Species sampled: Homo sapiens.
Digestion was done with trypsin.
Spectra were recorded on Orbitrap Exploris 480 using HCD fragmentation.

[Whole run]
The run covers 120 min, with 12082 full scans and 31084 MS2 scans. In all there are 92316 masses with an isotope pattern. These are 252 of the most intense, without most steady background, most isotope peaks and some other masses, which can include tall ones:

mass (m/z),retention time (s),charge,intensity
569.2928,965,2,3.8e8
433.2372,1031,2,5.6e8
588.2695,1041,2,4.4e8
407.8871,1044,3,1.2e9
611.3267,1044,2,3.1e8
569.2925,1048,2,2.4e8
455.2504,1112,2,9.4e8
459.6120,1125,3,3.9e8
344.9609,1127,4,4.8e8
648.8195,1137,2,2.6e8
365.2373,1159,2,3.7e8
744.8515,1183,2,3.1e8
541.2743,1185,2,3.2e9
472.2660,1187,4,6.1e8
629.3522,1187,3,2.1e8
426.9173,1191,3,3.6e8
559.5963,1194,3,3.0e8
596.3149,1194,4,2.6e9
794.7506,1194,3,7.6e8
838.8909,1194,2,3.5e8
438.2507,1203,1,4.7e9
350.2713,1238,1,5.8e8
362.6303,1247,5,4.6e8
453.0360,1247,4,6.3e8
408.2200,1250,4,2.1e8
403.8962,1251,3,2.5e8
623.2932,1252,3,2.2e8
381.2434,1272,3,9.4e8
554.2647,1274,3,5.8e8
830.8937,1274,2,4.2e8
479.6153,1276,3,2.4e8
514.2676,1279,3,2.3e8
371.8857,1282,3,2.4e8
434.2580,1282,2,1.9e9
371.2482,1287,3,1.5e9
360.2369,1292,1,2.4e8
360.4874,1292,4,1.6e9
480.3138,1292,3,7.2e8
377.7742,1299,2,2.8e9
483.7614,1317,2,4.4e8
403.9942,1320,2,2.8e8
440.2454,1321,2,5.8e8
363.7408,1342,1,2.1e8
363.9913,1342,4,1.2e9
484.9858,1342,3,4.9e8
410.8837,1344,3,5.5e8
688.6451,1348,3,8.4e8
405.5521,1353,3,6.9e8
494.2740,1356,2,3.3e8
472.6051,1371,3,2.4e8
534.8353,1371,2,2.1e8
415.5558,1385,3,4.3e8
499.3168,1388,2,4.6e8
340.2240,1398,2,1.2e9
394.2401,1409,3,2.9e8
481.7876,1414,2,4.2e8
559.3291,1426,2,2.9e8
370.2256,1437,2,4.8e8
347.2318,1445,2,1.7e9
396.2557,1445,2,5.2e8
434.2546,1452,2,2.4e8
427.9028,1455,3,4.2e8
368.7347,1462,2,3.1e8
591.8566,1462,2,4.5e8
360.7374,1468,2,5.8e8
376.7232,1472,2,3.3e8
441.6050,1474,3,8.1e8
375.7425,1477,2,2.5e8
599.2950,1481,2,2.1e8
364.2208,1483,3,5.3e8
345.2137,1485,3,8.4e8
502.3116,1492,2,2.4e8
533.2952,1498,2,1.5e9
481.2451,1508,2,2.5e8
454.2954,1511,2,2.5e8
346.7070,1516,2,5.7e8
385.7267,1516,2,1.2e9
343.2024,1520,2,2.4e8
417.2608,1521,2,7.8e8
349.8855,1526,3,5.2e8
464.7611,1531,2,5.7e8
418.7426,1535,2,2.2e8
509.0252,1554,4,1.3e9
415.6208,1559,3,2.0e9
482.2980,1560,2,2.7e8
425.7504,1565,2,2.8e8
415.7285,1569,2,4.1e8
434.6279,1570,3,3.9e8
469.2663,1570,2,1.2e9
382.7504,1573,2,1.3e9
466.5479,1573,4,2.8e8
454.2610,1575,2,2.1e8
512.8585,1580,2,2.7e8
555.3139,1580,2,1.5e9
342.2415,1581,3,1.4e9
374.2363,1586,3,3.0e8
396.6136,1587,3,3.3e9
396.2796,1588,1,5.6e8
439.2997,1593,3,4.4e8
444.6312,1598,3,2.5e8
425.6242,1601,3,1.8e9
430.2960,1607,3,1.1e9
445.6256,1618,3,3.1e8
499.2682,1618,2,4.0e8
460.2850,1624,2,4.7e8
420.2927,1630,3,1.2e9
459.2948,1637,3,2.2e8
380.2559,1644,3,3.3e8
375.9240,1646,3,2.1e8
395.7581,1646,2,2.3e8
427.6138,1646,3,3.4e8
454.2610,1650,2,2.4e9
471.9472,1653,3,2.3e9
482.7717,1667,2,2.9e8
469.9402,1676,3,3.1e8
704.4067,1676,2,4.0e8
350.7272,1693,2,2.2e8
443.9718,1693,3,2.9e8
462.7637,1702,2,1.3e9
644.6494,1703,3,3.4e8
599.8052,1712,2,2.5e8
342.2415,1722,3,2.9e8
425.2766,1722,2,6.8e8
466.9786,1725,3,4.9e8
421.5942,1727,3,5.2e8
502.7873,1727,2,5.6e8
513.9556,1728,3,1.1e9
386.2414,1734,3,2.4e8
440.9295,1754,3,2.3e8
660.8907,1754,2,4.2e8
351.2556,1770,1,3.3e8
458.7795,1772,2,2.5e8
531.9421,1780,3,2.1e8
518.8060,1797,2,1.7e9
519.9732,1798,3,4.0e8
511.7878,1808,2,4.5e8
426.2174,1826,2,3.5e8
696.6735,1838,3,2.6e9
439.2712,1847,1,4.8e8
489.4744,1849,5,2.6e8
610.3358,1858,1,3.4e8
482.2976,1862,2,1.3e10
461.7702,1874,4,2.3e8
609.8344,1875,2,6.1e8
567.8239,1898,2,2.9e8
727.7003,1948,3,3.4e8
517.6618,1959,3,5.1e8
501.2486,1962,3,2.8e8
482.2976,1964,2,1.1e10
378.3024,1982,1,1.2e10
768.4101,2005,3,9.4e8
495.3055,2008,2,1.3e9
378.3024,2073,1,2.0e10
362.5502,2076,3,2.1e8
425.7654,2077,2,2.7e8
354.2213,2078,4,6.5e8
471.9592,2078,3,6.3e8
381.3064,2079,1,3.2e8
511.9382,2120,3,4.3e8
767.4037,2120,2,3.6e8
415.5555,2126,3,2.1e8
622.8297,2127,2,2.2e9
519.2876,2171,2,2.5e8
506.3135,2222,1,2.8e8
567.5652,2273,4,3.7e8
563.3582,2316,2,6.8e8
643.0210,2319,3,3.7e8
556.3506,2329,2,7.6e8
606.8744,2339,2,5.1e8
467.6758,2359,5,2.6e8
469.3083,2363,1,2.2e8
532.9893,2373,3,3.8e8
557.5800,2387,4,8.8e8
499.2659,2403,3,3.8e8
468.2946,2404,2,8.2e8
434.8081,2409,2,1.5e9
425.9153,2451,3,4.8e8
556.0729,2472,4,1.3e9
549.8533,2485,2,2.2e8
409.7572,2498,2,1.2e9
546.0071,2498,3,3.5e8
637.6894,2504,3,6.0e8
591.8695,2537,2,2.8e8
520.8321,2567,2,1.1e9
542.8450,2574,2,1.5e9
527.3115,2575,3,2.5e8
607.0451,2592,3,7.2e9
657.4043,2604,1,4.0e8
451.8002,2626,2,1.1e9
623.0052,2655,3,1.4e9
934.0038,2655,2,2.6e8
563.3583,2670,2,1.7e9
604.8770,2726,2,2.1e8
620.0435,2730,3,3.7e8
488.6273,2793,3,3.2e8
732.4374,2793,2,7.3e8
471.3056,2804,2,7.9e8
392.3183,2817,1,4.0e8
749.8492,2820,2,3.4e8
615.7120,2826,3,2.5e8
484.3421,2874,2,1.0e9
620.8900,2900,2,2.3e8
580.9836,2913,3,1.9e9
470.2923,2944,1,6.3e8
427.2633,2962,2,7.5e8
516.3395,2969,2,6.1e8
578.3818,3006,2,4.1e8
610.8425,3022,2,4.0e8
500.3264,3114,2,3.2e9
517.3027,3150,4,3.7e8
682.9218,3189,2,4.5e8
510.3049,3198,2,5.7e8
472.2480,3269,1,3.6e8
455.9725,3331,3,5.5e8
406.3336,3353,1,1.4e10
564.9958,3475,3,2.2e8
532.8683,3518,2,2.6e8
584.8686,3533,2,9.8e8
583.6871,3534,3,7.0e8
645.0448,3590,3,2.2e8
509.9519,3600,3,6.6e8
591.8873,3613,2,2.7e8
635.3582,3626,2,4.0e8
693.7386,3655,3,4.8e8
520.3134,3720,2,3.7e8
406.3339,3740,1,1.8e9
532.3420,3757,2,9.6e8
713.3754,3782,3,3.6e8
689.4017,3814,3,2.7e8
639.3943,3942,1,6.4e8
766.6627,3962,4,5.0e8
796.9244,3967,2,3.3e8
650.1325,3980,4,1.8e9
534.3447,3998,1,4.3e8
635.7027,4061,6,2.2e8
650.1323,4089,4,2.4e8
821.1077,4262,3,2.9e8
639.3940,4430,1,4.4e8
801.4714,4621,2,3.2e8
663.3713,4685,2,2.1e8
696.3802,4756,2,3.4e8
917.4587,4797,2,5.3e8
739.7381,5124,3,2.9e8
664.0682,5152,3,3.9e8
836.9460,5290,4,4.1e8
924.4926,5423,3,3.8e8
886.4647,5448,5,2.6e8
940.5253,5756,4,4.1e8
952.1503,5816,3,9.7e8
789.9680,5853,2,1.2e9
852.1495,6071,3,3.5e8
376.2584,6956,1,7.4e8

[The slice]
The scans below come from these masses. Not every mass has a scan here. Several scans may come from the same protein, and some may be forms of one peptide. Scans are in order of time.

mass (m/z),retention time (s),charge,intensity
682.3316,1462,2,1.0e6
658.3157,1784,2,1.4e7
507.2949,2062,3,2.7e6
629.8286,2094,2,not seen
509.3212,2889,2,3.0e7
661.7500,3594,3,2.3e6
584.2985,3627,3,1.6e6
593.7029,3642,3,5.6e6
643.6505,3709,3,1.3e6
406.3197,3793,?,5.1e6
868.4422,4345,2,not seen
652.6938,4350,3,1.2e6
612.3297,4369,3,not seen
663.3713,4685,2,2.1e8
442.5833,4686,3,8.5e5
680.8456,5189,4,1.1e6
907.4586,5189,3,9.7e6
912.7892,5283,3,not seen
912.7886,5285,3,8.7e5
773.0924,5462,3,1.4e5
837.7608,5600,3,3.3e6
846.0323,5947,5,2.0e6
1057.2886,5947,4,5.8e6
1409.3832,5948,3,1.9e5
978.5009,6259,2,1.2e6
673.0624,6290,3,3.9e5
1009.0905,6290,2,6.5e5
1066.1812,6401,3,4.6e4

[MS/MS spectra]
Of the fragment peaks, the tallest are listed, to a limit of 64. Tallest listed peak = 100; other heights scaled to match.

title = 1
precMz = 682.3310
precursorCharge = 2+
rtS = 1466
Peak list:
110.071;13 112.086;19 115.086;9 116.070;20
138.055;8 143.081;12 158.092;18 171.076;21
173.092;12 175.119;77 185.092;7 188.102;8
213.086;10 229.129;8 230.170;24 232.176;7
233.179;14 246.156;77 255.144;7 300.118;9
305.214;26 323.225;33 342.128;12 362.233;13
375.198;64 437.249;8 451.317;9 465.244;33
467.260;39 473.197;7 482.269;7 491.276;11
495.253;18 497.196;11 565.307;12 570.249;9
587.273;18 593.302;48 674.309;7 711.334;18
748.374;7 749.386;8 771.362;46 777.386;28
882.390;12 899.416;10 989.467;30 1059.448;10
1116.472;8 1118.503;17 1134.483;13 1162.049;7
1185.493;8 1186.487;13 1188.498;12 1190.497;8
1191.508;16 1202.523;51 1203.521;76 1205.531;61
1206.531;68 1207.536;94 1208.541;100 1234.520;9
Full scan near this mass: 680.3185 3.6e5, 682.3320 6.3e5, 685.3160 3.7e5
Shortlist: {"(tmtpro)-C(cam)QPSPDEAR": "99%"}
Source protein: Insulin-like growth factor-binding protein 3 (IGFBP3, P17936)
Peak identities: y_1 = 175.119; y_2 = 246.156; y_3 = 375.198; y_5 = 587.273; y_6 = 674.309; y_7 = 771.362; y_8 = 899.416; b_1 = 465.244; b_2 = 593.302; b_4 = 777.386; b_6 = 989.467; b_7 = 1118.503; y_1-NH3 = 158.092; y_2-NH3 = 229.129; y_4-NH3 = 473.197; y_5-NH3 = 570.249; y_8-NH3 = 882.390; a_1 = 437.249; a_2 = 565.307; a_4 = 749.386; int. SPD = 300.118; int. PDE = 342.128; immonium R-NH3 = 112.086; cleaved tag = 305.214

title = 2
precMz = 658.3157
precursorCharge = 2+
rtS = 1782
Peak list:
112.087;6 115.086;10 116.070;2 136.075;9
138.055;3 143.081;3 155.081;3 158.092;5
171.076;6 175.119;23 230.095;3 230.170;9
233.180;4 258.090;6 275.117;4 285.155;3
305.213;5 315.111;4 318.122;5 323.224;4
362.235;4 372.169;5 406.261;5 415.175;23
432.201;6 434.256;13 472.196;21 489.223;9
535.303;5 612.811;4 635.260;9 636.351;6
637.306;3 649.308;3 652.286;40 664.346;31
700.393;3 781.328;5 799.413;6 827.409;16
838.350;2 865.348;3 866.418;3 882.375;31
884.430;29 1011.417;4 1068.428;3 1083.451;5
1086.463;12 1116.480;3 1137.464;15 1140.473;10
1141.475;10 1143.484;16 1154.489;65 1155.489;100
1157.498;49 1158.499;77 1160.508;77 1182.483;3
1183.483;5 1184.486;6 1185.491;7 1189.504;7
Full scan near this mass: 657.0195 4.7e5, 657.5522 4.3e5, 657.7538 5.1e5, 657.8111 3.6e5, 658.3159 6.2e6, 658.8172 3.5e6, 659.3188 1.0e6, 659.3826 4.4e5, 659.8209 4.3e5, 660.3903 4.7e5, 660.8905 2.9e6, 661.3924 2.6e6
Shortlist: {"(tmtpro)-ETEYGPC(cam)R": "99%"}
Source protein: Insulin-like growth factor-binding protein 3 (IGFBP3, P17936)
Peak identities: y_1 = 175.119; y_3 = 432.201; y_4 = 489.223; y_5 = 652.286; y_6 = 781.328; y_7 = 882.375; b_1 = 434.256; b_2 = 535.303; b_3 = 664.346; b_4 = 827.409; b_5 = 884.430; y_1-NH3 = 158.092; y_2-NH3 = 318.122; y_3-NH3 = 415.175; y_4-NH3 = 472.196; y_5-NH3 = 635.260; y_7-NH3 = 865.348; b_5-H2O = 866.418; a_1 = 406.261; a_3 = 636.351; a_4 = 799.413; parent-H2O++ = 649.308; int. GPC(cam) = 315.111; immonium R-NH3 = 112.087; immonium Y = 136.075; cleaved tag = 305.213

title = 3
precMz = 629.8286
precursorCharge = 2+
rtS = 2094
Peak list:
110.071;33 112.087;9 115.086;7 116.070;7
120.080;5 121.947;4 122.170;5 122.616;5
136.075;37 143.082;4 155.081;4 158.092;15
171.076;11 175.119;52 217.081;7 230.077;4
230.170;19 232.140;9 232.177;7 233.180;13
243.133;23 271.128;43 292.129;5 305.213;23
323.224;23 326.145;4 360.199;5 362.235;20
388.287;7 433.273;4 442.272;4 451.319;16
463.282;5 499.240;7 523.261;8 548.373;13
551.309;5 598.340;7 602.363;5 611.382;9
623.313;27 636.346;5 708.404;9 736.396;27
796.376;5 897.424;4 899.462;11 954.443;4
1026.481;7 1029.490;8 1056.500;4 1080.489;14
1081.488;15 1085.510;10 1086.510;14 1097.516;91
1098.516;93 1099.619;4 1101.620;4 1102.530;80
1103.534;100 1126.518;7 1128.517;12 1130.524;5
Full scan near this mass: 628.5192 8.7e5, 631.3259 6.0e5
Shortlist: {"(tmtpro)-GTC(cam)IYQGR": "99%"}
Source protein: Neutrophil defensin 3 (DEFA3, P59666) (or a close relative)
Peak identities: y_1 = 175.119; y_2 = 232.140; y_3 = 360.199; y_4 = 523.261; y_5 = 636.346; y_6 = 796.376; y_7 = 897.424; b_1 = 362.235; b_2 = 463.282; b_3 = 623.313; b_4 = 736.396; b_5 = 899.462; y_1-NH3 = 158.092; a_4 = 708.404; immonium R-NH3 = 112.087; immonium Y = 136.075; cleaved tag = 305.213

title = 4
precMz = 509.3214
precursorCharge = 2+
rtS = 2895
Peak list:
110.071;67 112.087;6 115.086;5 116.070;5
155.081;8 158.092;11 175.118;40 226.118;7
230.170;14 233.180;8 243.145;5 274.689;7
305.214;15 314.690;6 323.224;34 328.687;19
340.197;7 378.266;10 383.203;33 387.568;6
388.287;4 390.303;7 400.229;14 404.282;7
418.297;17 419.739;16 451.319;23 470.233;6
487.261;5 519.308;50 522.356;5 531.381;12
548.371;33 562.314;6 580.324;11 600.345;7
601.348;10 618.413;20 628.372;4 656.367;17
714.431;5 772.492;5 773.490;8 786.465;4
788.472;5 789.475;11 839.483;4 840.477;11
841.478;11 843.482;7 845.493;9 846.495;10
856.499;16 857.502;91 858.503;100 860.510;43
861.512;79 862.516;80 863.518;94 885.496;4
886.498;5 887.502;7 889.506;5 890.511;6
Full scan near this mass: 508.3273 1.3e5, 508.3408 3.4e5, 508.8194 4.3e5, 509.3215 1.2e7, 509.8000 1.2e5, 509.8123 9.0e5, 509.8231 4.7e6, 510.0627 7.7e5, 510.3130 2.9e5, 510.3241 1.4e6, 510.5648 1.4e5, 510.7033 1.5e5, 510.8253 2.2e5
Shortlist: {"(tmtpro)-LLSPGAR": "90%"}
Source protein: Catechol O-methyltransferase (COMT, P21964)
Peak identities: y_1 = 175.118; y_4 = 400.229; y_5 = 487.261; y_6 = 600.345; b_1 = 418.297; b_2 = 531.381; b_3 = 618.413; b_5 = 772.492; y_1-NH3 = 158.092; y_4-NH3 = 383.203; y_5-NH3 = 470.233; a_1 = 390.303; immonium R-NH3 = 112.087; cleaved tag = 305.214

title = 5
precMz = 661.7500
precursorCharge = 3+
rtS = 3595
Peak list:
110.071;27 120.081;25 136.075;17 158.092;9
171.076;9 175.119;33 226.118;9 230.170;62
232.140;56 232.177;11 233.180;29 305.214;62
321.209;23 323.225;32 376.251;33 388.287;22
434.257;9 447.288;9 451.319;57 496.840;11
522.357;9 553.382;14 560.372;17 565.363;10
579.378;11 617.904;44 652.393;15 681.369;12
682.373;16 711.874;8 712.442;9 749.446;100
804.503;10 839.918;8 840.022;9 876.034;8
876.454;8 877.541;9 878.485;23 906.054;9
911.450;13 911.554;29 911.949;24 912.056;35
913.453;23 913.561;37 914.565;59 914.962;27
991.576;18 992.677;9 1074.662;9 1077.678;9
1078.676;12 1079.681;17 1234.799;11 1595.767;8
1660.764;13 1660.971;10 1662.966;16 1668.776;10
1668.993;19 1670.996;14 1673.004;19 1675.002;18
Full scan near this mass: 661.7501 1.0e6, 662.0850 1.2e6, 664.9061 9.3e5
Shortlist: {"(tmtpro)-AALK(tmtpro)LEPSNK(tmtpro)": "99%"}
Source protein: Peptidyl-prolyl cis-trans isomerase FKBP8 (FKBP8, Q14318)
Peak identities: y_1 = 451.319; y_2 = 565.363; y_3 = 652.393; y_4 = 749.446; y_5 = 878.485; y_6 = 991.576; y_7++ = 712.442; y_9++ = 804.503; b_1 = 376.251; b_2 = 447.288; b_3 = 560.372; b_4 = 992.677; b_4++ = 496.840; b_5++ = 553.382; b_6 = 1234.799; b_6++ = 617.904; cleaved tag = 305.214

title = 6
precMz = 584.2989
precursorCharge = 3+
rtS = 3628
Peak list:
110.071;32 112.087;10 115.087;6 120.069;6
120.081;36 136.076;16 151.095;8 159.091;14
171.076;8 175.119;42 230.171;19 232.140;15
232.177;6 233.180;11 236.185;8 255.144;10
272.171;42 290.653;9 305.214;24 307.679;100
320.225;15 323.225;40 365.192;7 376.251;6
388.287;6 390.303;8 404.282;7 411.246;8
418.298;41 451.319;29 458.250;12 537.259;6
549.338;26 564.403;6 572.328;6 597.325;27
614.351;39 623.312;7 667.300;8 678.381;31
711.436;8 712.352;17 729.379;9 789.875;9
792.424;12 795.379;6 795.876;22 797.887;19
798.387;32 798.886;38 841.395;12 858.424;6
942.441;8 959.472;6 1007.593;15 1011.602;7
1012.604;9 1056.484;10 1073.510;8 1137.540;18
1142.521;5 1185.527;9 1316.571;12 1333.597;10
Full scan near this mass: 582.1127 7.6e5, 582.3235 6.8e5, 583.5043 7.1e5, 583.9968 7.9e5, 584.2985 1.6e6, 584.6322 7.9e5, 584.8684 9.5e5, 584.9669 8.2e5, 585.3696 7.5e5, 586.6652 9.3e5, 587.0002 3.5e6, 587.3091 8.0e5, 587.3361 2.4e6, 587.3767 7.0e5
Shortlist: {"(tmtpro)-LMENTEDWRPR": "99%"}
Source protein: PDZ and LIM domain protein 7 (PDLIM7, Q9NR12)
Peak identities: y_1 = 175.119; y_2 = 272.171; y_4 = 614.351; y_4++ = 307.679; y_5 = 729.379; y_5++ = 365.192; y_6 = 858.424; y_7 = 959.472; y_8 = 1073.510; y_8++ = 537.259; y_10 = 1333.597; y_10++ = 667.300; b_1 = 418.298; b_2 = 549.338; b_3 = 678.381; b_4 = 792.424; b_7 = 1137.540; y_2-NH3 = 255.144; y_3-NH3 = 411.246; y_4-NH3 = 597.325; y_5-NH3 = 712.352; y_6-NH3 = 841.395; y_7-NH3 = 942.441; y_8-NH3 = 1056.484; y_9-NH3 = 1185.527; y_10-NH3 = 1316.571; a_1 = 390.303; immonium R-NH3 = 112.087; immonium W = 159.091; cleaved tag = 305.214

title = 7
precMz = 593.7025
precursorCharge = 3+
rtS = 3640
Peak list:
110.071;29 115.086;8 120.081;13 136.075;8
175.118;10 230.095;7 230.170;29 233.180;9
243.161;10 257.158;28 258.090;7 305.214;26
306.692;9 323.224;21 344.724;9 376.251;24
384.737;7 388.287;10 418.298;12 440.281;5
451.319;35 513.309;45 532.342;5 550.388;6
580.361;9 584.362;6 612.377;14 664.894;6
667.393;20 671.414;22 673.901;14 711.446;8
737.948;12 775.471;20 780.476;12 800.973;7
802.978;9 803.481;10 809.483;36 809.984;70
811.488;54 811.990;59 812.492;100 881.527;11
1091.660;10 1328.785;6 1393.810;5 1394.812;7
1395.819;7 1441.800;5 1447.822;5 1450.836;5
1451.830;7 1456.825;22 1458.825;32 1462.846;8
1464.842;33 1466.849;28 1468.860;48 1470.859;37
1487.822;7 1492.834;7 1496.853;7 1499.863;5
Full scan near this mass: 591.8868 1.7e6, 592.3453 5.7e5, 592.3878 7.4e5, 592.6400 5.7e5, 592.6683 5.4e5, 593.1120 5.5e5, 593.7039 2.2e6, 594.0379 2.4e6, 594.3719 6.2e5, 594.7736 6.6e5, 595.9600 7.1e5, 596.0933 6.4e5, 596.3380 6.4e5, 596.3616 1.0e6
Shortlist: {"(tmtpro)-LNRPLTLSEK(tmtpro)": "90%"}
Source protein: Aconitate hydratase, mitochondrial (ACO2, Q99798)
Peak identities: y_1 = 451.319; y_2 = 580.361; y_3 = 667.393; y_4 = 780.476; y_5 = 881.527; y_7 = 1091.660; b_1 = 418.298; b_2 = 532.342; b_3++ = 344.724; b_9 = 1328.785; b_9++ = 664.894; b_3-NH3 = 671.414; b_4-NH3++ = 384.737; cleaved tag = 305.214

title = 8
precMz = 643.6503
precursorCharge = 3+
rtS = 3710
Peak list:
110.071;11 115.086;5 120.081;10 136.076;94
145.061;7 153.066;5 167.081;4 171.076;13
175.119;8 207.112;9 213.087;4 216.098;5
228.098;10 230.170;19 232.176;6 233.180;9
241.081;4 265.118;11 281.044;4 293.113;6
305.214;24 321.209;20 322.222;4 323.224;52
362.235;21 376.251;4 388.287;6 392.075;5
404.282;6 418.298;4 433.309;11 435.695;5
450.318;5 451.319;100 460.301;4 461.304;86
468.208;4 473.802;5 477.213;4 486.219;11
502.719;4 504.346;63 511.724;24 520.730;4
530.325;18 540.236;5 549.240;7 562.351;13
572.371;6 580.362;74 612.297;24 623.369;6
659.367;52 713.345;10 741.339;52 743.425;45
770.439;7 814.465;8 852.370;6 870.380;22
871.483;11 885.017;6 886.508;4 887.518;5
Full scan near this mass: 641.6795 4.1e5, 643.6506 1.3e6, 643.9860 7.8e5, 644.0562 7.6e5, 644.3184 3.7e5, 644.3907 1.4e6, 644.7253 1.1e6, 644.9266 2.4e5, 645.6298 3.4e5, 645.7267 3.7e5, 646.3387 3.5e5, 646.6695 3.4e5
Shortlist: {"(tmtpro)-GVC(triox)EETSGAYEK(tmtpro)": "90%"}
Source protein: Protein AMBP (AMBP, P02760)
Peak identities: y_1 = 451.319; y_2 = 580.362; y_3 = 743.425; y_4 = 814.465; y_5 = 871.483; b_1 = 362.235; b_2 = 461.304; b_3 = 612.297; b_4 = 741.339; b_5 = 870.380; y_2-H2O = 562.351; b_5-H2O = 852.370; a_2 = 433.309; a_4 = 713.345; int. SG = 145.061; int. SGA = 216.098; int. YE-CO = 265.118; int. C(triox)E = 281.044; int. YE = 293.113; immonium Y = 136.076; cleaved tag = 305.214

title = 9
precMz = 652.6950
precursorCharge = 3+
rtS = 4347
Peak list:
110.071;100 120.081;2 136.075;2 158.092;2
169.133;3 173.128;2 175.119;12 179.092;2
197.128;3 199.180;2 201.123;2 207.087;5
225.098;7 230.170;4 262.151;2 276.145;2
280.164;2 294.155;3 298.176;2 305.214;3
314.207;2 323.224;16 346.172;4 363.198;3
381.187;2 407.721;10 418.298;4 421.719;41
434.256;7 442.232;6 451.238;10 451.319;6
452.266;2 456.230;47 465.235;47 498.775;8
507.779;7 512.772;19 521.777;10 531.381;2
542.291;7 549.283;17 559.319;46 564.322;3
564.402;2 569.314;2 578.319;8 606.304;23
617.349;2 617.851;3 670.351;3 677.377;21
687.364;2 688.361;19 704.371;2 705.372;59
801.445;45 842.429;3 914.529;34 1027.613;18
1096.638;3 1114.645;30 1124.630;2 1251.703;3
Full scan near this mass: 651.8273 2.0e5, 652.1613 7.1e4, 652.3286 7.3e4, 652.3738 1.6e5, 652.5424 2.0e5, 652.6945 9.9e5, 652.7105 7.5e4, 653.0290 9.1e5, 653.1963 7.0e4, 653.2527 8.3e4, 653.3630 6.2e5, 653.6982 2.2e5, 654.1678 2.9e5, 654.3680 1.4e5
Shortlist: {"(tmtpro)-EN(deam)GVHSLIIEPVTSR": "99%"}
Source protein: Palladin (PALLD, Q8WX93)
Peak identities: y_1 = 175.119; y_2 = 262.151; y_3 = 363.198; y_5 = 559.319; y_5++ = 280.164; y_6 = 688.361; y_7 = 801.445; y_8 = 914.529; y_9 = 1027.613; y_10 = 1114.645; y_11 = 1251.703; b_1 = 434.256; b_2 = 549.283; b_3 = 606.304; b_4 = 705.372; b_5 = 842.429; b_5++ = 421.719; b_6++ = 465.235; b_7++ = 521.777; b_8++ = 578.319; y_1-NH3 = 158.092; y_3-NH3 = 346.172; y_5-NH3 = 542.291; y_6-H2O = 670.351; y_10-H2O = 1096.638; y_11-H2O++ = 617.349; b_4-H2O = 687.364; b_6-H2O++ = 456.230; b_7-H2O++ = 512.772; b_8-H2O++ = 569.314; a_4 = 677.377; int. PV-CO = 169.133; int. SL-CO = 173.128; int. PV = 197.128; int. SL = 201.123; int. HS-H2O = 207.087; int. HS = 225.098; int. GVH = 294.155; int. PVT = 298.176; int. SLI = 314.207; int. GVHS = 381.187; immonium H = 110.071; cleaved tag = 305.214; y_11-H2O++ isotope = 617.851

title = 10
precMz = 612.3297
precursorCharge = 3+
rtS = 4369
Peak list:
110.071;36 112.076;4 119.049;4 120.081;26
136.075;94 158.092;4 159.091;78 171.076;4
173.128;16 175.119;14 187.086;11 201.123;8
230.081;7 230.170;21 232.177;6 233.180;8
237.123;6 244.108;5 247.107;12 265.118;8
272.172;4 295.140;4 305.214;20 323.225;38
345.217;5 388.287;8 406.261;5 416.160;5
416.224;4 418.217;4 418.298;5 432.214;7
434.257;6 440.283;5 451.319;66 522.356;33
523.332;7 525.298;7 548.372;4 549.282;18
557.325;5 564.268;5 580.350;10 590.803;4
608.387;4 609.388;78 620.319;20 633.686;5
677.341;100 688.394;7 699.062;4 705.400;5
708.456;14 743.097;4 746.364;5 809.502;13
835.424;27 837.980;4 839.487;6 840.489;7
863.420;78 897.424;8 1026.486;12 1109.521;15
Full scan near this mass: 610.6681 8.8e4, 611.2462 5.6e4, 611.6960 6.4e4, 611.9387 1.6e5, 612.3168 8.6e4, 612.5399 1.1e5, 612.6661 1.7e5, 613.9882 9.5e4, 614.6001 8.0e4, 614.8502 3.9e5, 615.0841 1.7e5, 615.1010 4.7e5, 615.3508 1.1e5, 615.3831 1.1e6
Shortlist: {"(tmtpro)-EDAGWYTVSAK(tmtpro)": "99%"}
Source protein: Palladin (PALLD, Q8WX93)
Peak identities: y_1 = 451.319; y_2 = 522.356; y_3 = 609.388; y_4 = 708.456; y_5 = 809.502; b_1 = 434.257; b_2 = 549.282; b_3 = 620.319; b_4 = 677.341; b_5 = 863.420; b_6 = 1026.486; b_7-H2O = 1109.521; a_1 = 406.261; a_5 = 835.424; int. TV-CO = 173.128; int. TV = 201.123; int. YT-CO = 237.123; int. GW = 244.108; int. YT-H2O = 247.107; int. YT = 265.118; immonium Y = 136.075; immonium W = 159.091; cleaved tag = 305.214

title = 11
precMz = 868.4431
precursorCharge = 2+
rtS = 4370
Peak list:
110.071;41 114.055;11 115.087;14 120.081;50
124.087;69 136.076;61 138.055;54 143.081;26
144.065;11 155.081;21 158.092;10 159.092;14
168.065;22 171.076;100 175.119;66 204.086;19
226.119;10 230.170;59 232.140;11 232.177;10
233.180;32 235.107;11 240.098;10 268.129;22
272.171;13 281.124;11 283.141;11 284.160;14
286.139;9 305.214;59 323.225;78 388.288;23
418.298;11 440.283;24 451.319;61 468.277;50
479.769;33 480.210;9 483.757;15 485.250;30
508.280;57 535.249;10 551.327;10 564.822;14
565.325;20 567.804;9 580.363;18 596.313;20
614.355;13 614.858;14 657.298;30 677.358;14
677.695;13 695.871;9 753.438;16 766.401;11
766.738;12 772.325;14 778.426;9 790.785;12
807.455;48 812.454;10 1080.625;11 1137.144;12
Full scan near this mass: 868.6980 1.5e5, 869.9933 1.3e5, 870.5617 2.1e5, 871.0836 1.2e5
Shortlist: no confident match

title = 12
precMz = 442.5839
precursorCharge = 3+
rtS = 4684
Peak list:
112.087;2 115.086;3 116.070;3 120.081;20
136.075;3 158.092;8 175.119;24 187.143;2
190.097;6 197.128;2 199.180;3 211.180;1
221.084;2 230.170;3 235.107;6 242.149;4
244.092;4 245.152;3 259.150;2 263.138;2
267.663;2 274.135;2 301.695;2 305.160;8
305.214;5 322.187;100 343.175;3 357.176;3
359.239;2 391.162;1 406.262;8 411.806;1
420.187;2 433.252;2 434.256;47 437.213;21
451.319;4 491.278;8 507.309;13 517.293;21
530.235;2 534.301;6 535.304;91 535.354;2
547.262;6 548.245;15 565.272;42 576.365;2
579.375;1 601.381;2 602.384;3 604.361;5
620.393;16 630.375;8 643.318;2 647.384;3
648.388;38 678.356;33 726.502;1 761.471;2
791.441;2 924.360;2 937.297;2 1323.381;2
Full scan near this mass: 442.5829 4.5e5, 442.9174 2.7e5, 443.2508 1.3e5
Shortlist: {"(tmtpro)-ETLLQDFR": "99%"}
Source protein: Protein AMBP (AMBP, P02760)
Peak identities: y_1 = 175.119; y_2 = 322.187; y_3 = 437.213; y_4 = 565.272; y_5 = 678.356; y_6 = 791.441; b_1 = 434.256; b_2 = 535.304; b_3 = 648.388; b_4 = 761.471; y_1-NH3 = 158.092; y_2-NH3 = 305.160; y_3-NH3 = 420.187; y_4-H2O = 547.262; y_4-NH3 = 548.245; y_4-H2O++ = 274.135; b_2-H2O = 517.293; b_3-H2O = 630.375; a_1 = 406.262; a_2 = 507.309; a_3 = 620.393; int. LQ = 242.149; int. QD = 244.092; int. LQD = 357.176; int. QDF = 391.162; immonium R-NH3 = 112.087; immonium F = 120.081; cleaved tag = 305.214

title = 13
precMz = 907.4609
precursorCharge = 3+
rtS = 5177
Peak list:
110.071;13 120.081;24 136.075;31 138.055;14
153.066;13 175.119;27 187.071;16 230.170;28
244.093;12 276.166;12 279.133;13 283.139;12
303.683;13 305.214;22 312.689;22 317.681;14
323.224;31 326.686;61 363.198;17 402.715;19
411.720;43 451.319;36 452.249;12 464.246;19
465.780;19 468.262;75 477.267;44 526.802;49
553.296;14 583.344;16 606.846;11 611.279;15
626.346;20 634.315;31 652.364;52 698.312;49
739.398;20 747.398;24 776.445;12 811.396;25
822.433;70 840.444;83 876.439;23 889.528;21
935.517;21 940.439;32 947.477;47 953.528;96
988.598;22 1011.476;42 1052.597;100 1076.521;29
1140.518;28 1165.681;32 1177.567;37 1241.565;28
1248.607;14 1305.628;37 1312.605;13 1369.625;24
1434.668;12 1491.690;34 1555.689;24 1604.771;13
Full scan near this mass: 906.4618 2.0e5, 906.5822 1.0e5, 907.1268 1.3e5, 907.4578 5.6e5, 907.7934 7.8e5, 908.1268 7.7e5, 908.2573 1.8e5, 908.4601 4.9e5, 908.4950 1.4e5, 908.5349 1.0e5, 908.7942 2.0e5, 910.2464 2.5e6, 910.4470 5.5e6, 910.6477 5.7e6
Shortlist: {"(tmtpro)-M(ox)TVSTLVLGEGATEAEISM(ox)TSTR": "99%"}
Source protein: Protein AMBP (AMBP, P02760)
Peak identities: y_1 = 175.119; y_2 = 276.166; y_3 = 363.198; y_4 = 464.246; y_5 = 611.279; y_6 = 698.312; y_7 = 811.396; y_8 = 940.439; y_9 = 1011.476; y_10 = 1140.518; y_11 = 1241.565; y_12 = 1312.605; y_13 = 1369.625; y_15 = 1555.689; b_1 = 452.249; b_2 = 553.296; b_3 = 652.364; b_4 = 739.398; b_5 = 840.444; b_6 = 953.528; b_7 = 1052.597; b_8 = 1165.681; y_6-CH4SO = 634.315; y_7-CH4SO = 747.398; y_8-CH4SO = 876.439; y_9-CH4SO = 947.477; y_10-CH4SO = 1076.521; y_11-CH4SO = 1177.567; y_12-CH4SO = 1248.607; y_13-CH4SO = 1305.628; y_14-CH4SO = 1434.668; y_15-CH4SO = 1491.690; y_16-CH4SO = 1604.771; b_5-CH4SO = 776.445; b_5-H2O = 822.433; b_6-CH4SO = 889.528; b_6-H2O = 935.517; b_7-CH4SO = 988.598; int. GE = 187.071; int. GEG = 244.093; cleaved tag = 305.214

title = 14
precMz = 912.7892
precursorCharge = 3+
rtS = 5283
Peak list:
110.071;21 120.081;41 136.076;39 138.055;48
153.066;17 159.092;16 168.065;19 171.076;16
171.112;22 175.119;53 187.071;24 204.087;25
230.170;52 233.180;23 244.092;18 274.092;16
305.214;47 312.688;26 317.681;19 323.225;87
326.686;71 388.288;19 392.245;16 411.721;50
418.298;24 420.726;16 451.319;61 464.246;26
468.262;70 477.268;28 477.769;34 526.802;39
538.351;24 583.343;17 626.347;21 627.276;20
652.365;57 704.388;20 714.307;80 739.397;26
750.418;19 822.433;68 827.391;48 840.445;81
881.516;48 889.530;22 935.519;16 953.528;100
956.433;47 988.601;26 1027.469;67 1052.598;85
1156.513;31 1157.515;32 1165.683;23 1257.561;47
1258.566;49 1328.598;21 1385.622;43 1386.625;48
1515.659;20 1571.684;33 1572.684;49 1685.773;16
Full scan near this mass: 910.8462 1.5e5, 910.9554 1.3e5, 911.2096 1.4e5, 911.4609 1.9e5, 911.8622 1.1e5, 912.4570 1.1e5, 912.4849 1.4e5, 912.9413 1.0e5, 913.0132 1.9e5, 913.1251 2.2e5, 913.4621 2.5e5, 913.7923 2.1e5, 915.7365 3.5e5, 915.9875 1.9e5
Relative to scan 13, this peptide measures about 15.98 Da heavier. Shared peaks include that scan's b_3, b_4, b_5, b_6, b_7, b_8, y_1 and y_4. Moved by the same mass: that scan's y_5 to 627.276, y_6 to 714.307, y_7 to 827.391, y_8 to 956.433, y_9 to 1027.469.
Shortlist: {"(tmtpro)-M(ox)TVSTLVLGEGATEAEISM(diox)TSTR": "90%"}
Source protein: Protein AMBP (AMBP, P02760)
Peak identities: y_1 = 175.119; y_4 = 464.246; y_5 = 627.276; y_6 = 714.307; y_7 = 827.391; y_8 = 956.433; y_9 = 1027.469; y_10 = 1156.513; y_11 = 1257.561; y_12 = 1328.598; y_13 = 1385.622; y_15 = 1571.684; b_3 = 652.365; b_4 = 739.397; b_5 = 840.445; b_6 = 953.528; b_7 = 1052.598; b_8 = 1165.683; b_5-H2O = 822.433; b_6-CH4SO = 889.530; b_6-H2O = 935.519; b_7-CH4SO = 988.601; int. LG = 171.112; int. GE = 187.071; int. GEG = 244.092; cleaved tag = 305.214; y_10 isotope = 1157.515; y_11 isotope = 1258.566; y_13 isotope = 1386.625; y_15 isotope = 1572.684

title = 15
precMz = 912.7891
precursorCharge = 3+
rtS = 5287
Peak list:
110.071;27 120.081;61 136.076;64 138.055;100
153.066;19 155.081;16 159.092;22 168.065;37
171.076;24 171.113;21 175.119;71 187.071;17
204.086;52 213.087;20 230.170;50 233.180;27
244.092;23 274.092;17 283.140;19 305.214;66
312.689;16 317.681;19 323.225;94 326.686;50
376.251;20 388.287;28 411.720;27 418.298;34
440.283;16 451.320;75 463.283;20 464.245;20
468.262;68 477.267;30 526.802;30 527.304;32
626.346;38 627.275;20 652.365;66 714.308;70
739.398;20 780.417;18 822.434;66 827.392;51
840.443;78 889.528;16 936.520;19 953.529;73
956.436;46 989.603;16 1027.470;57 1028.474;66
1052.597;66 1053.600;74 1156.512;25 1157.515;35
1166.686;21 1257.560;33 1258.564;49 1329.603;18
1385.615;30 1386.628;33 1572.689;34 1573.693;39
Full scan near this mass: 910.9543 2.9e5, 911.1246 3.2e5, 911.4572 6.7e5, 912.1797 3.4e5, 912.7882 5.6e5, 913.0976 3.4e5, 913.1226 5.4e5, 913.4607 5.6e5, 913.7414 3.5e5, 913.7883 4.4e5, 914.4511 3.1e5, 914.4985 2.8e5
The same precursor as scan 14 and at about the same time. Shared peaks include scan 14's y_5, y_6, y_7, y_8, y_9, y_10, y_11 and y_13.
Shortlist: {"(tmtpro)-M(ox)TVSTLVLGEGATEAEISM(diox)TSTR": "90%"}
Source protein: Protein AMBP (AMBP, P02760)
Peak identities: y_1 = 175.119; y_4 = 464.245; y_5 = 627.275; y_6 = 714.308; y_7 = 827.392; y_8 = 956.436; y_9 = 1027.470; y_10 = 1156.512; y_11 = 1257.560; y_13 = 1385.615; b_3 = 652.365; b_4 = 739.398; b_5 = 840.443; b_6 = 953.529; b_7 = 1052.597; b_5-H2O = 822.434; b_6-CH4SO = 889.528; int. GEG = 244.092; cleaved tag = 305.214; y_9 isotope = 1028.474; b_7 isotope = 1053.600; y_10 isotope = 1157.515; y_11 isotope = 1258.564; y_13 isotope = 1386.628

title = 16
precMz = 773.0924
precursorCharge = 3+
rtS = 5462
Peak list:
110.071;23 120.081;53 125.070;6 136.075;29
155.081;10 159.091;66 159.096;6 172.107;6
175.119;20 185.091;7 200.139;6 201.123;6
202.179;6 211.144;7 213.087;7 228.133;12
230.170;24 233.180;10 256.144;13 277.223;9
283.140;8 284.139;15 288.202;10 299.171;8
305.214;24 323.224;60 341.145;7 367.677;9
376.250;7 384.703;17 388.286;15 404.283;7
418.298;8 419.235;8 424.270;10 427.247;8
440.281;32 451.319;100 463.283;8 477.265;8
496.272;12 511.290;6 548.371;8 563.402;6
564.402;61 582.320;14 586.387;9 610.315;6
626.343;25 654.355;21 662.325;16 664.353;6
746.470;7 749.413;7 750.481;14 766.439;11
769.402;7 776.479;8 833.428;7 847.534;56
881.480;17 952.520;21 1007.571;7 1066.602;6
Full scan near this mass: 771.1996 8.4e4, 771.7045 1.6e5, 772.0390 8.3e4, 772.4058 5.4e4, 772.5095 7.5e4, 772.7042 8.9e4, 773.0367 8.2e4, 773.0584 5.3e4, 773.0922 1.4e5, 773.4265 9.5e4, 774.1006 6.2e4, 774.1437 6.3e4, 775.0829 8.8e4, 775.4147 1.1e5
Shortlist: {"(tmtpro)-WYNLAIGSTC(cam)PWLK(tmtpro)": "99%"}
Source protein: Protein AMBP (AMBP, P02760)
Peak identities: y_1 = 451.319; y_2 = 564.402; y_3 = 750.481; y_4 = 847.534; y_4++ = 424.270; y_5 = 1007.571; b_2 = 654.355; b_4 = 881.480; b_5 = 952.520; y_11-H2O++ = 766.439; int. NLA = 299.171; immonium Y = 136.075; immonium W = 159.091; cleaved tag = 305.214

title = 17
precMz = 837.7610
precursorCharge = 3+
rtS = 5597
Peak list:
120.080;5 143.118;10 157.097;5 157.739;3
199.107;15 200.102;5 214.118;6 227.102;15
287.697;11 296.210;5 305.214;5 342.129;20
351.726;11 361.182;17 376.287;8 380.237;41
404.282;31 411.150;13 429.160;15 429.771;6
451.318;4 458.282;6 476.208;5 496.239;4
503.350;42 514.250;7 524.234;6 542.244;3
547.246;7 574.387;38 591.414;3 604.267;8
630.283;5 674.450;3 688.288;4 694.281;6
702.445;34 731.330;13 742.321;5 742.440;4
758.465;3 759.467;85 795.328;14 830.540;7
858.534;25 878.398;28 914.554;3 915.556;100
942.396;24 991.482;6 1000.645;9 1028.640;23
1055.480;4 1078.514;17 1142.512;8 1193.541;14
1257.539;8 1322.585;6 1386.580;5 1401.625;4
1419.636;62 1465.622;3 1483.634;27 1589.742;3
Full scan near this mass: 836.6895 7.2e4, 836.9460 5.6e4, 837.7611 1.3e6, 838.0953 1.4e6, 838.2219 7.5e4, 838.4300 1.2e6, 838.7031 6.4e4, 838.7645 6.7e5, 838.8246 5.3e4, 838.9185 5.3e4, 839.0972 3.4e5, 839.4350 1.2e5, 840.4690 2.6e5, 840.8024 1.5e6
Shortlist: {"(tmtpro)-VVAQGVGIPEDSIFTM(ox)ADRGE": "99%"}
Source protein: Protein AMBP (AMBP, P02760)
Peak identities: y_3 = 361.182; y_4 = 476.208; y_5 = 547.246; y_6 = 694.281; y_7 = 795.328; y_8 = 942.396; y_9 = 1055.480; y_10 = 1142.512; y_11 = 1257.539; y_12 = 1386.580; y_13 = 1483.634; y_13++ = 742.321; b_1 = 404.282; b_2 = 503.350; b_3 = 574.387; b_4 = 702.445; b_5 = 759.467; b_6 = 858.534; b_7 = 915.556; b_8 = 1028.640; y_6-CH4SO = 630.283; y_7-CH4SO = 731.330; y_8-CH4SO = 878.398; y_9-CH4SO = 991.482; y_10-CH4SO = 1078.514; y_11-CH4SO = 1193.541; y_12-CH4SO = 1322.585; y_13-CH4SO = 1419.636; y_13-H2O = 1465.622; y_15-CH4SO = 1589.742; b_5-NH3 = 742.440; a_1 = 376.287; a_4 = 674.450; a_6 = 830.540; a_8 = 1000.645; int. GV = 157.097; int. PE-CO = 199.107; int. AQ = 200.102; int. GVG = 214.118; int. PE = 227.102; int. PED = 342.129; int. PEDS = 429.160; int. PEDSI = 542.244; immonium F = 120.080; cleaved tag = 305.214

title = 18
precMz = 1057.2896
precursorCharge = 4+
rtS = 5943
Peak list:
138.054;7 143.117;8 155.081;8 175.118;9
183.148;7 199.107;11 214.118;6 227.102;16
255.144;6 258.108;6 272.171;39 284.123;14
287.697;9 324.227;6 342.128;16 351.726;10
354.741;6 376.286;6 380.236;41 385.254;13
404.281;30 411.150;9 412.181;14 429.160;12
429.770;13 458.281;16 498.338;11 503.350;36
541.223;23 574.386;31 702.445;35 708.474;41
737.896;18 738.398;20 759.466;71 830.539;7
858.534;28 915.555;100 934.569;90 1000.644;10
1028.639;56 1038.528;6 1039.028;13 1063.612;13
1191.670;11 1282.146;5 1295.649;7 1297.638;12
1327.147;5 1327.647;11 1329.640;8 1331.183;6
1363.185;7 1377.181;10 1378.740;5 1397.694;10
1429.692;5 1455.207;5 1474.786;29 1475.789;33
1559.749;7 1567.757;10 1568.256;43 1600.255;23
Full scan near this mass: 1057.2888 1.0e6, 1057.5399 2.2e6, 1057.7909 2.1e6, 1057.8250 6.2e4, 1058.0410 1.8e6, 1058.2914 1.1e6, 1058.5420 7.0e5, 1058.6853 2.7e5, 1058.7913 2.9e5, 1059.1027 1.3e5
Against scan 17, the neutral mass is about 1714.87 Da heavier. Shared peaks include that scan's b_1, b_2, b_3, b_4, b_5, b_6, b_7 and b_8.
Shortlist: {"(tmtpro)-VVAQGVGIPEDSIFTM(ox)ADRGEC(cam)VPGEQEPEPILIPR": "99%"}
Source protein: Protein AMBP (AMBP, P02760)
Peak identities: y_1 = 175.118; y_2 = 272.171; y_3 = 385.254; y_4 = 498.338; y_6 = 708.474; y_6++ = 354.741; y_8 = 934.569; y_9 = 1063.612; y_10 = 1191.670; y_13 = 1474.786; y_13++ = 737.896; y_18++ = 1038.528; b_1 = 404.281; b_2 = 503.350; b_3 = 574.386; b_4 = 702.445; b_5 = 759.466; b_6 = 858.534; b_7 = 915.555; b_8 = 1028.639; b_22++ = 1327.147; y_2-NH3 = 255.144; a_1 = 376.286; a_6 = 830.539; a_8 = 1000.644; int. PG = 155.081; int. PE-CO = 199.107; int. GVG = 214.118; int. PE = 227.102; int. EQ = 258.108; int. PGE = 284.123; int. PIL = 324.227; int. PED = 342.128; int. PGEQ = 412.181; int. PEDS = 429.160; int. PGEQE = 541.223; y_13++ isotope = 738.398; y_18++ isotope = 1039.028; b_22++ isotope = 1327.647; y_13 isotope = 1475.789

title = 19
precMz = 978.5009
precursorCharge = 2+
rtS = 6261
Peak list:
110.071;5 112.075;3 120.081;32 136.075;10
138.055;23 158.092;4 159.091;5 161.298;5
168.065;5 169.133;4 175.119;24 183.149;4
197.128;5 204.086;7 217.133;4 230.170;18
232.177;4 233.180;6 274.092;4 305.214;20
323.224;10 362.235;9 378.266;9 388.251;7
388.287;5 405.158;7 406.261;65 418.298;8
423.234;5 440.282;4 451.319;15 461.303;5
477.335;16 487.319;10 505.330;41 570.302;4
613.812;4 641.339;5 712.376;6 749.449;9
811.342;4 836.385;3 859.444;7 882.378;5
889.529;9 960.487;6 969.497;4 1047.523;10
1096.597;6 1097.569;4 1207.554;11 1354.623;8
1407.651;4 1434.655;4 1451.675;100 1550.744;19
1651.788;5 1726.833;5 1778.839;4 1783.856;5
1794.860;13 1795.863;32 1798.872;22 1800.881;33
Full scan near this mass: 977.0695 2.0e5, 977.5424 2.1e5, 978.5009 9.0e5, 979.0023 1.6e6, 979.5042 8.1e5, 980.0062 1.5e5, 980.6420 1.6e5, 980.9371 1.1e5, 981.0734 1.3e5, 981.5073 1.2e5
Shortlist: {"(tmtpro)-TVPFC(cam)STFAAFFTR": "99%"}
Source protein: Transketolase (TKT, P29401)
Peak identities: y_1 = 175.119; y_3 = 423.234; y_4 = 570.302; y_5 = 641.339; y_6 = 712.376; y_7 = 859.444; y_8 = 960.487; y_9 = 1047.523; y_10 = 1207.554; y_11 = 1354.623; y_12 = 1451.675; y_13 = 1550.744; b_1 = 406.261; b_2 = 505.330; b_4 = 749.449; b_7 = 1097.569; y_1-NH3 = 158.092; y_12-NH3 = 1434.655; b_2-H2O = 487.319; a_1 = 378.266; a_2 = 477.335; parent-H2O++ = 969.497; int. VP-CO = 169.133; int. VP = 197.128; int. PFC(cam) = 405.158; immonium F = 120.081; cleaved tag = 305.214

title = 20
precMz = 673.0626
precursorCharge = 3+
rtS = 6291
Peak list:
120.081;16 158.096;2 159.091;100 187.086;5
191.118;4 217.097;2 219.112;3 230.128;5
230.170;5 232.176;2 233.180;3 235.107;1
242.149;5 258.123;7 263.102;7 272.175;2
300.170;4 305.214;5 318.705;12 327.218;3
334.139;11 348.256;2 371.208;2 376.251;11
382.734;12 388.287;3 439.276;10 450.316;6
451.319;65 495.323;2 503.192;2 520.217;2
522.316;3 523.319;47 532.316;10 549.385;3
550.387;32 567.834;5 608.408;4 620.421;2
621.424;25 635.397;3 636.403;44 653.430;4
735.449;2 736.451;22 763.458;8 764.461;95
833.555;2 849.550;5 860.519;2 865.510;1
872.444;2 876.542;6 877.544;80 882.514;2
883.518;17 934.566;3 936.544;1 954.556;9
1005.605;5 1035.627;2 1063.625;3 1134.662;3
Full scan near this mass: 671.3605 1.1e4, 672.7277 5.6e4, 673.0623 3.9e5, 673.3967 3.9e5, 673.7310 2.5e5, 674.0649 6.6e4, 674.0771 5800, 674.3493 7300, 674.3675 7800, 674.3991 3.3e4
Shortlist: {"(tmtpro)-AFIQLWAFDAVK(tmtpro)": "99%"}
Source protein: Protein AMBP (AMBP, P02760)
Peak identities: y_1 = 451.319; y_2 = 550.387; y_3 = 621.424; y_4 = 736.451; y_5 = 883.518; y_6 = 954.556; b_1 = 376.251; b_2 = 523.319; b_3 = 636.403; b_4 = 764.461; b_5 = 877.544; b_6 = 1063.625; b_7 = 1134.662; y_5-H2O = 865.510; y_6-H2O = 936.544; b_5-NH3 = 860.519; a_1 = 348.256; a_2 = 495.323; a_3 = 608.408; a_5 = 849.550; a_6 = 1035.627; int. AF-CO = 191.118; int. AF = 219.112; int. WA-CO = 230.128; int. FD-CO = 235.107; int. IQ = 242.149; int. WA = 258.123; int. FD = 263.102; int. LW-CO = 272.175; int. LW = 300.170; int. AFD = 334.139; int. LWA = 371.208; int. WAFD = 520.217; immonium F = 120.081; immonium W = 159.091; cleaved tag = 305.214

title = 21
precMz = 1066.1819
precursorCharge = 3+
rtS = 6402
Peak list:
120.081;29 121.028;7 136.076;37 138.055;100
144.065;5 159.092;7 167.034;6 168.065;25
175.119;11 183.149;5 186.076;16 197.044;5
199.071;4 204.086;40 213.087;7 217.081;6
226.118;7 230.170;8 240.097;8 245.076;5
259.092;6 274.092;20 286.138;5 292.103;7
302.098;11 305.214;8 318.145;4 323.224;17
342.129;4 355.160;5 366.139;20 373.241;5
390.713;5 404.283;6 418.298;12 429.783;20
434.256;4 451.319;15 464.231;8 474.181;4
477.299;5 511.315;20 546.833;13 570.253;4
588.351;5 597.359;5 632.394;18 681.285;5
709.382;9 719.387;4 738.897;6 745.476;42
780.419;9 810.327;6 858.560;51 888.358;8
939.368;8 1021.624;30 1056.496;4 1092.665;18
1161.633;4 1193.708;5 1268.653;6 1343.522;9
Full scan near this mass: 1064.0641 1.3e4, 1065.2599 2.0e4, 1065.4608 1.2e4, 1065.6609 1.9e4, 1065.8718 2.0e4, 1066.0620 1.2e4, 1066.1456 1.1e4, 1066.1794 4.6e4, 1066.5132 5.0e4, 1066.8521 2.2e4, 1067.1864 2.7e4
Shortlist: {"(tmtpro)-IVDILYATDEGFVIPDEGGPQEEQEE": "90%"}
Source protein: Microtubule-associated protein RP/EB family member 1 (MAPRE1, Q15691)
Peak identities: y_7 = 888.358; y_12 = 1343.522; b_1 = 418.298; b_3 = 632.394; b_4 = 745.476; b_5 = 858.560; b_6 = 1021.624; b_7 = 1092.665; b_8 = 1193.708; y_2-H2O = 259.092; int. DEG = 302.098; int. PDE = 342.129; int. PQE = 355.160; immonium F = 120.081; immonium Y = 136.076; cleaved tag = 305.214

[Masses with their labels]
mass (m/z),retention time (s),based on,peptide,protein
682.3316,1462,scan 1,(tmtpro)-C(cam)QPSPDEAR,IGFBP3
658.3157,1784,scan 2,(tmtpro)-ETEYGPC(cam)R,IGFBP3
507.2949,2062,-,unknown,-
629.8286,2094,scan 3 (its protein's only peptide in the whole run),(tmtpro)-GTC(cam)IYQGR,DEFA3 (or a close relative) (rests on one peptide)
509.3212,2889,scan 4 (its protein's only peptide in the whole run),(tmtpro)-LLSPGAR,COMT (rests on one peptide)
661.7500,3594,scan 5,(tmtpro)-AALK(tmtpro)LEPSNK(tmtpro),FKBP8
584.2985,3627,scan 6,(tmtpro)-LMENTEDWRPR,PDLIM7
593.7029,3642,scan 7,(tmtpro)-LNRPLTLSEK(tmtpro),ACO2
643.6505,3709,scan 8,(tmtpro)-GVC(triox)EETSGAYEK(tmtpro),AMBP
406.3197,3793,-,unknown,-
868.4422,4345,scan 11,unknown,-
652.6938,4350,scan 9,(tmtpro)-EN(deam)GVHSLIIEPVTSR,PALLD
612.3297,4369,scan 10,(tmtpro)-EDAGWYTVSAK(tmtpro),PALLD
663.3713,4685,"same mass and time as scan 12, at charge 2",(tmtpro)-ETLLQDFR,AMBP
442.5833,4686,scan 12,(tmtpro)-ETLLQDFR,AMBP
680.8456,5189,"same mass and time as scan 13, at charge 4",(tmtpro)-M(ox)TVSTLVLGEGATEAEISM(ox)TSTR,AMBP
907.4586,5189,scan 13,(tmtpro)-M(ox)TVSTLVLGEGATEAEISM(ox)TSTR,AMBP
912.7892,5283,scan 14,(tmtpro)-M(ox)TVSTLVLGEGATEAEISM(diox)TSTR,AMBP
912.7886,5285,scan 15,(tmtpro)-M(ox)TVSTLVLGEGATEAEISM(diox)TSTR,AMBP
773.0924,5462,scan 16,(tmtpro)-WYNLAIGSTC(cam)PWLK(tmtpro),AMBP
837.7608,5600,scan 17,(tmtpro)-VVAQGVGIPEDSIFTM(ox)ADRGE,AMBP
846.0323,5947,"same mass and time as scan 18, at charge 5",(tmtpro)-VVAQGVGIPEDSIFTM(ox)ADRGEC(cam)VPGEQEPEPILIPR,AMBP
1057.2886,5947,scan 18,(tmtpro)-VVAQGVGIPEDSIFTM(ox)ADRGEC(cam)VPGEQEPEPILIPR,AMBP
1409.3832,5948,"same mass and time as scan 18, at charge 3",(tmtpro)-VVAQGVGIPEDSIFTM(ox)ADRGEC(cam)VPGEQEPEPILIPR,AMBP
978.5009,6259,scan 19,(tmtpro)-TVPFC(cam)STFAAFFTR,TKT
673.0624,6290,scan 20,(tmtpro)-AFIQLWAFDAVK(tmtpro),AMBP
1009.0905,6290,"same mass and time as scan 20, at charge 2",(tmtpro)-AFIQLWAFDAVK(tmtpro),AMBP
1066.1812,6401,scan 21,(tmtpro)-IVDILYATDEGFVIPDEGGPQEEQEE,MAPRE1

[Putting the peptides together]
- Scans 1 and 2: 2 peptides of Insulin-like growth factor-binding protein 3 (IGFBP3, P17936). These scans cover residues 94-102 and 207-214 of its 291 residues.
- Scans 8, 12, 13, 14, 15, 16, 17, 18 and 20: 7 peptides of Protein AMBP (AMBP, P02760). These scans cover residues 44-57, 63-85, 89-100, 159-202 and 298-309 of its 352 residues.
- Scans 9 and 10: 2 peptides of Palladin (PALLD, Q8WX93). These scans cover residues 1187-1201 and 1301-1311 of its 1383 residues.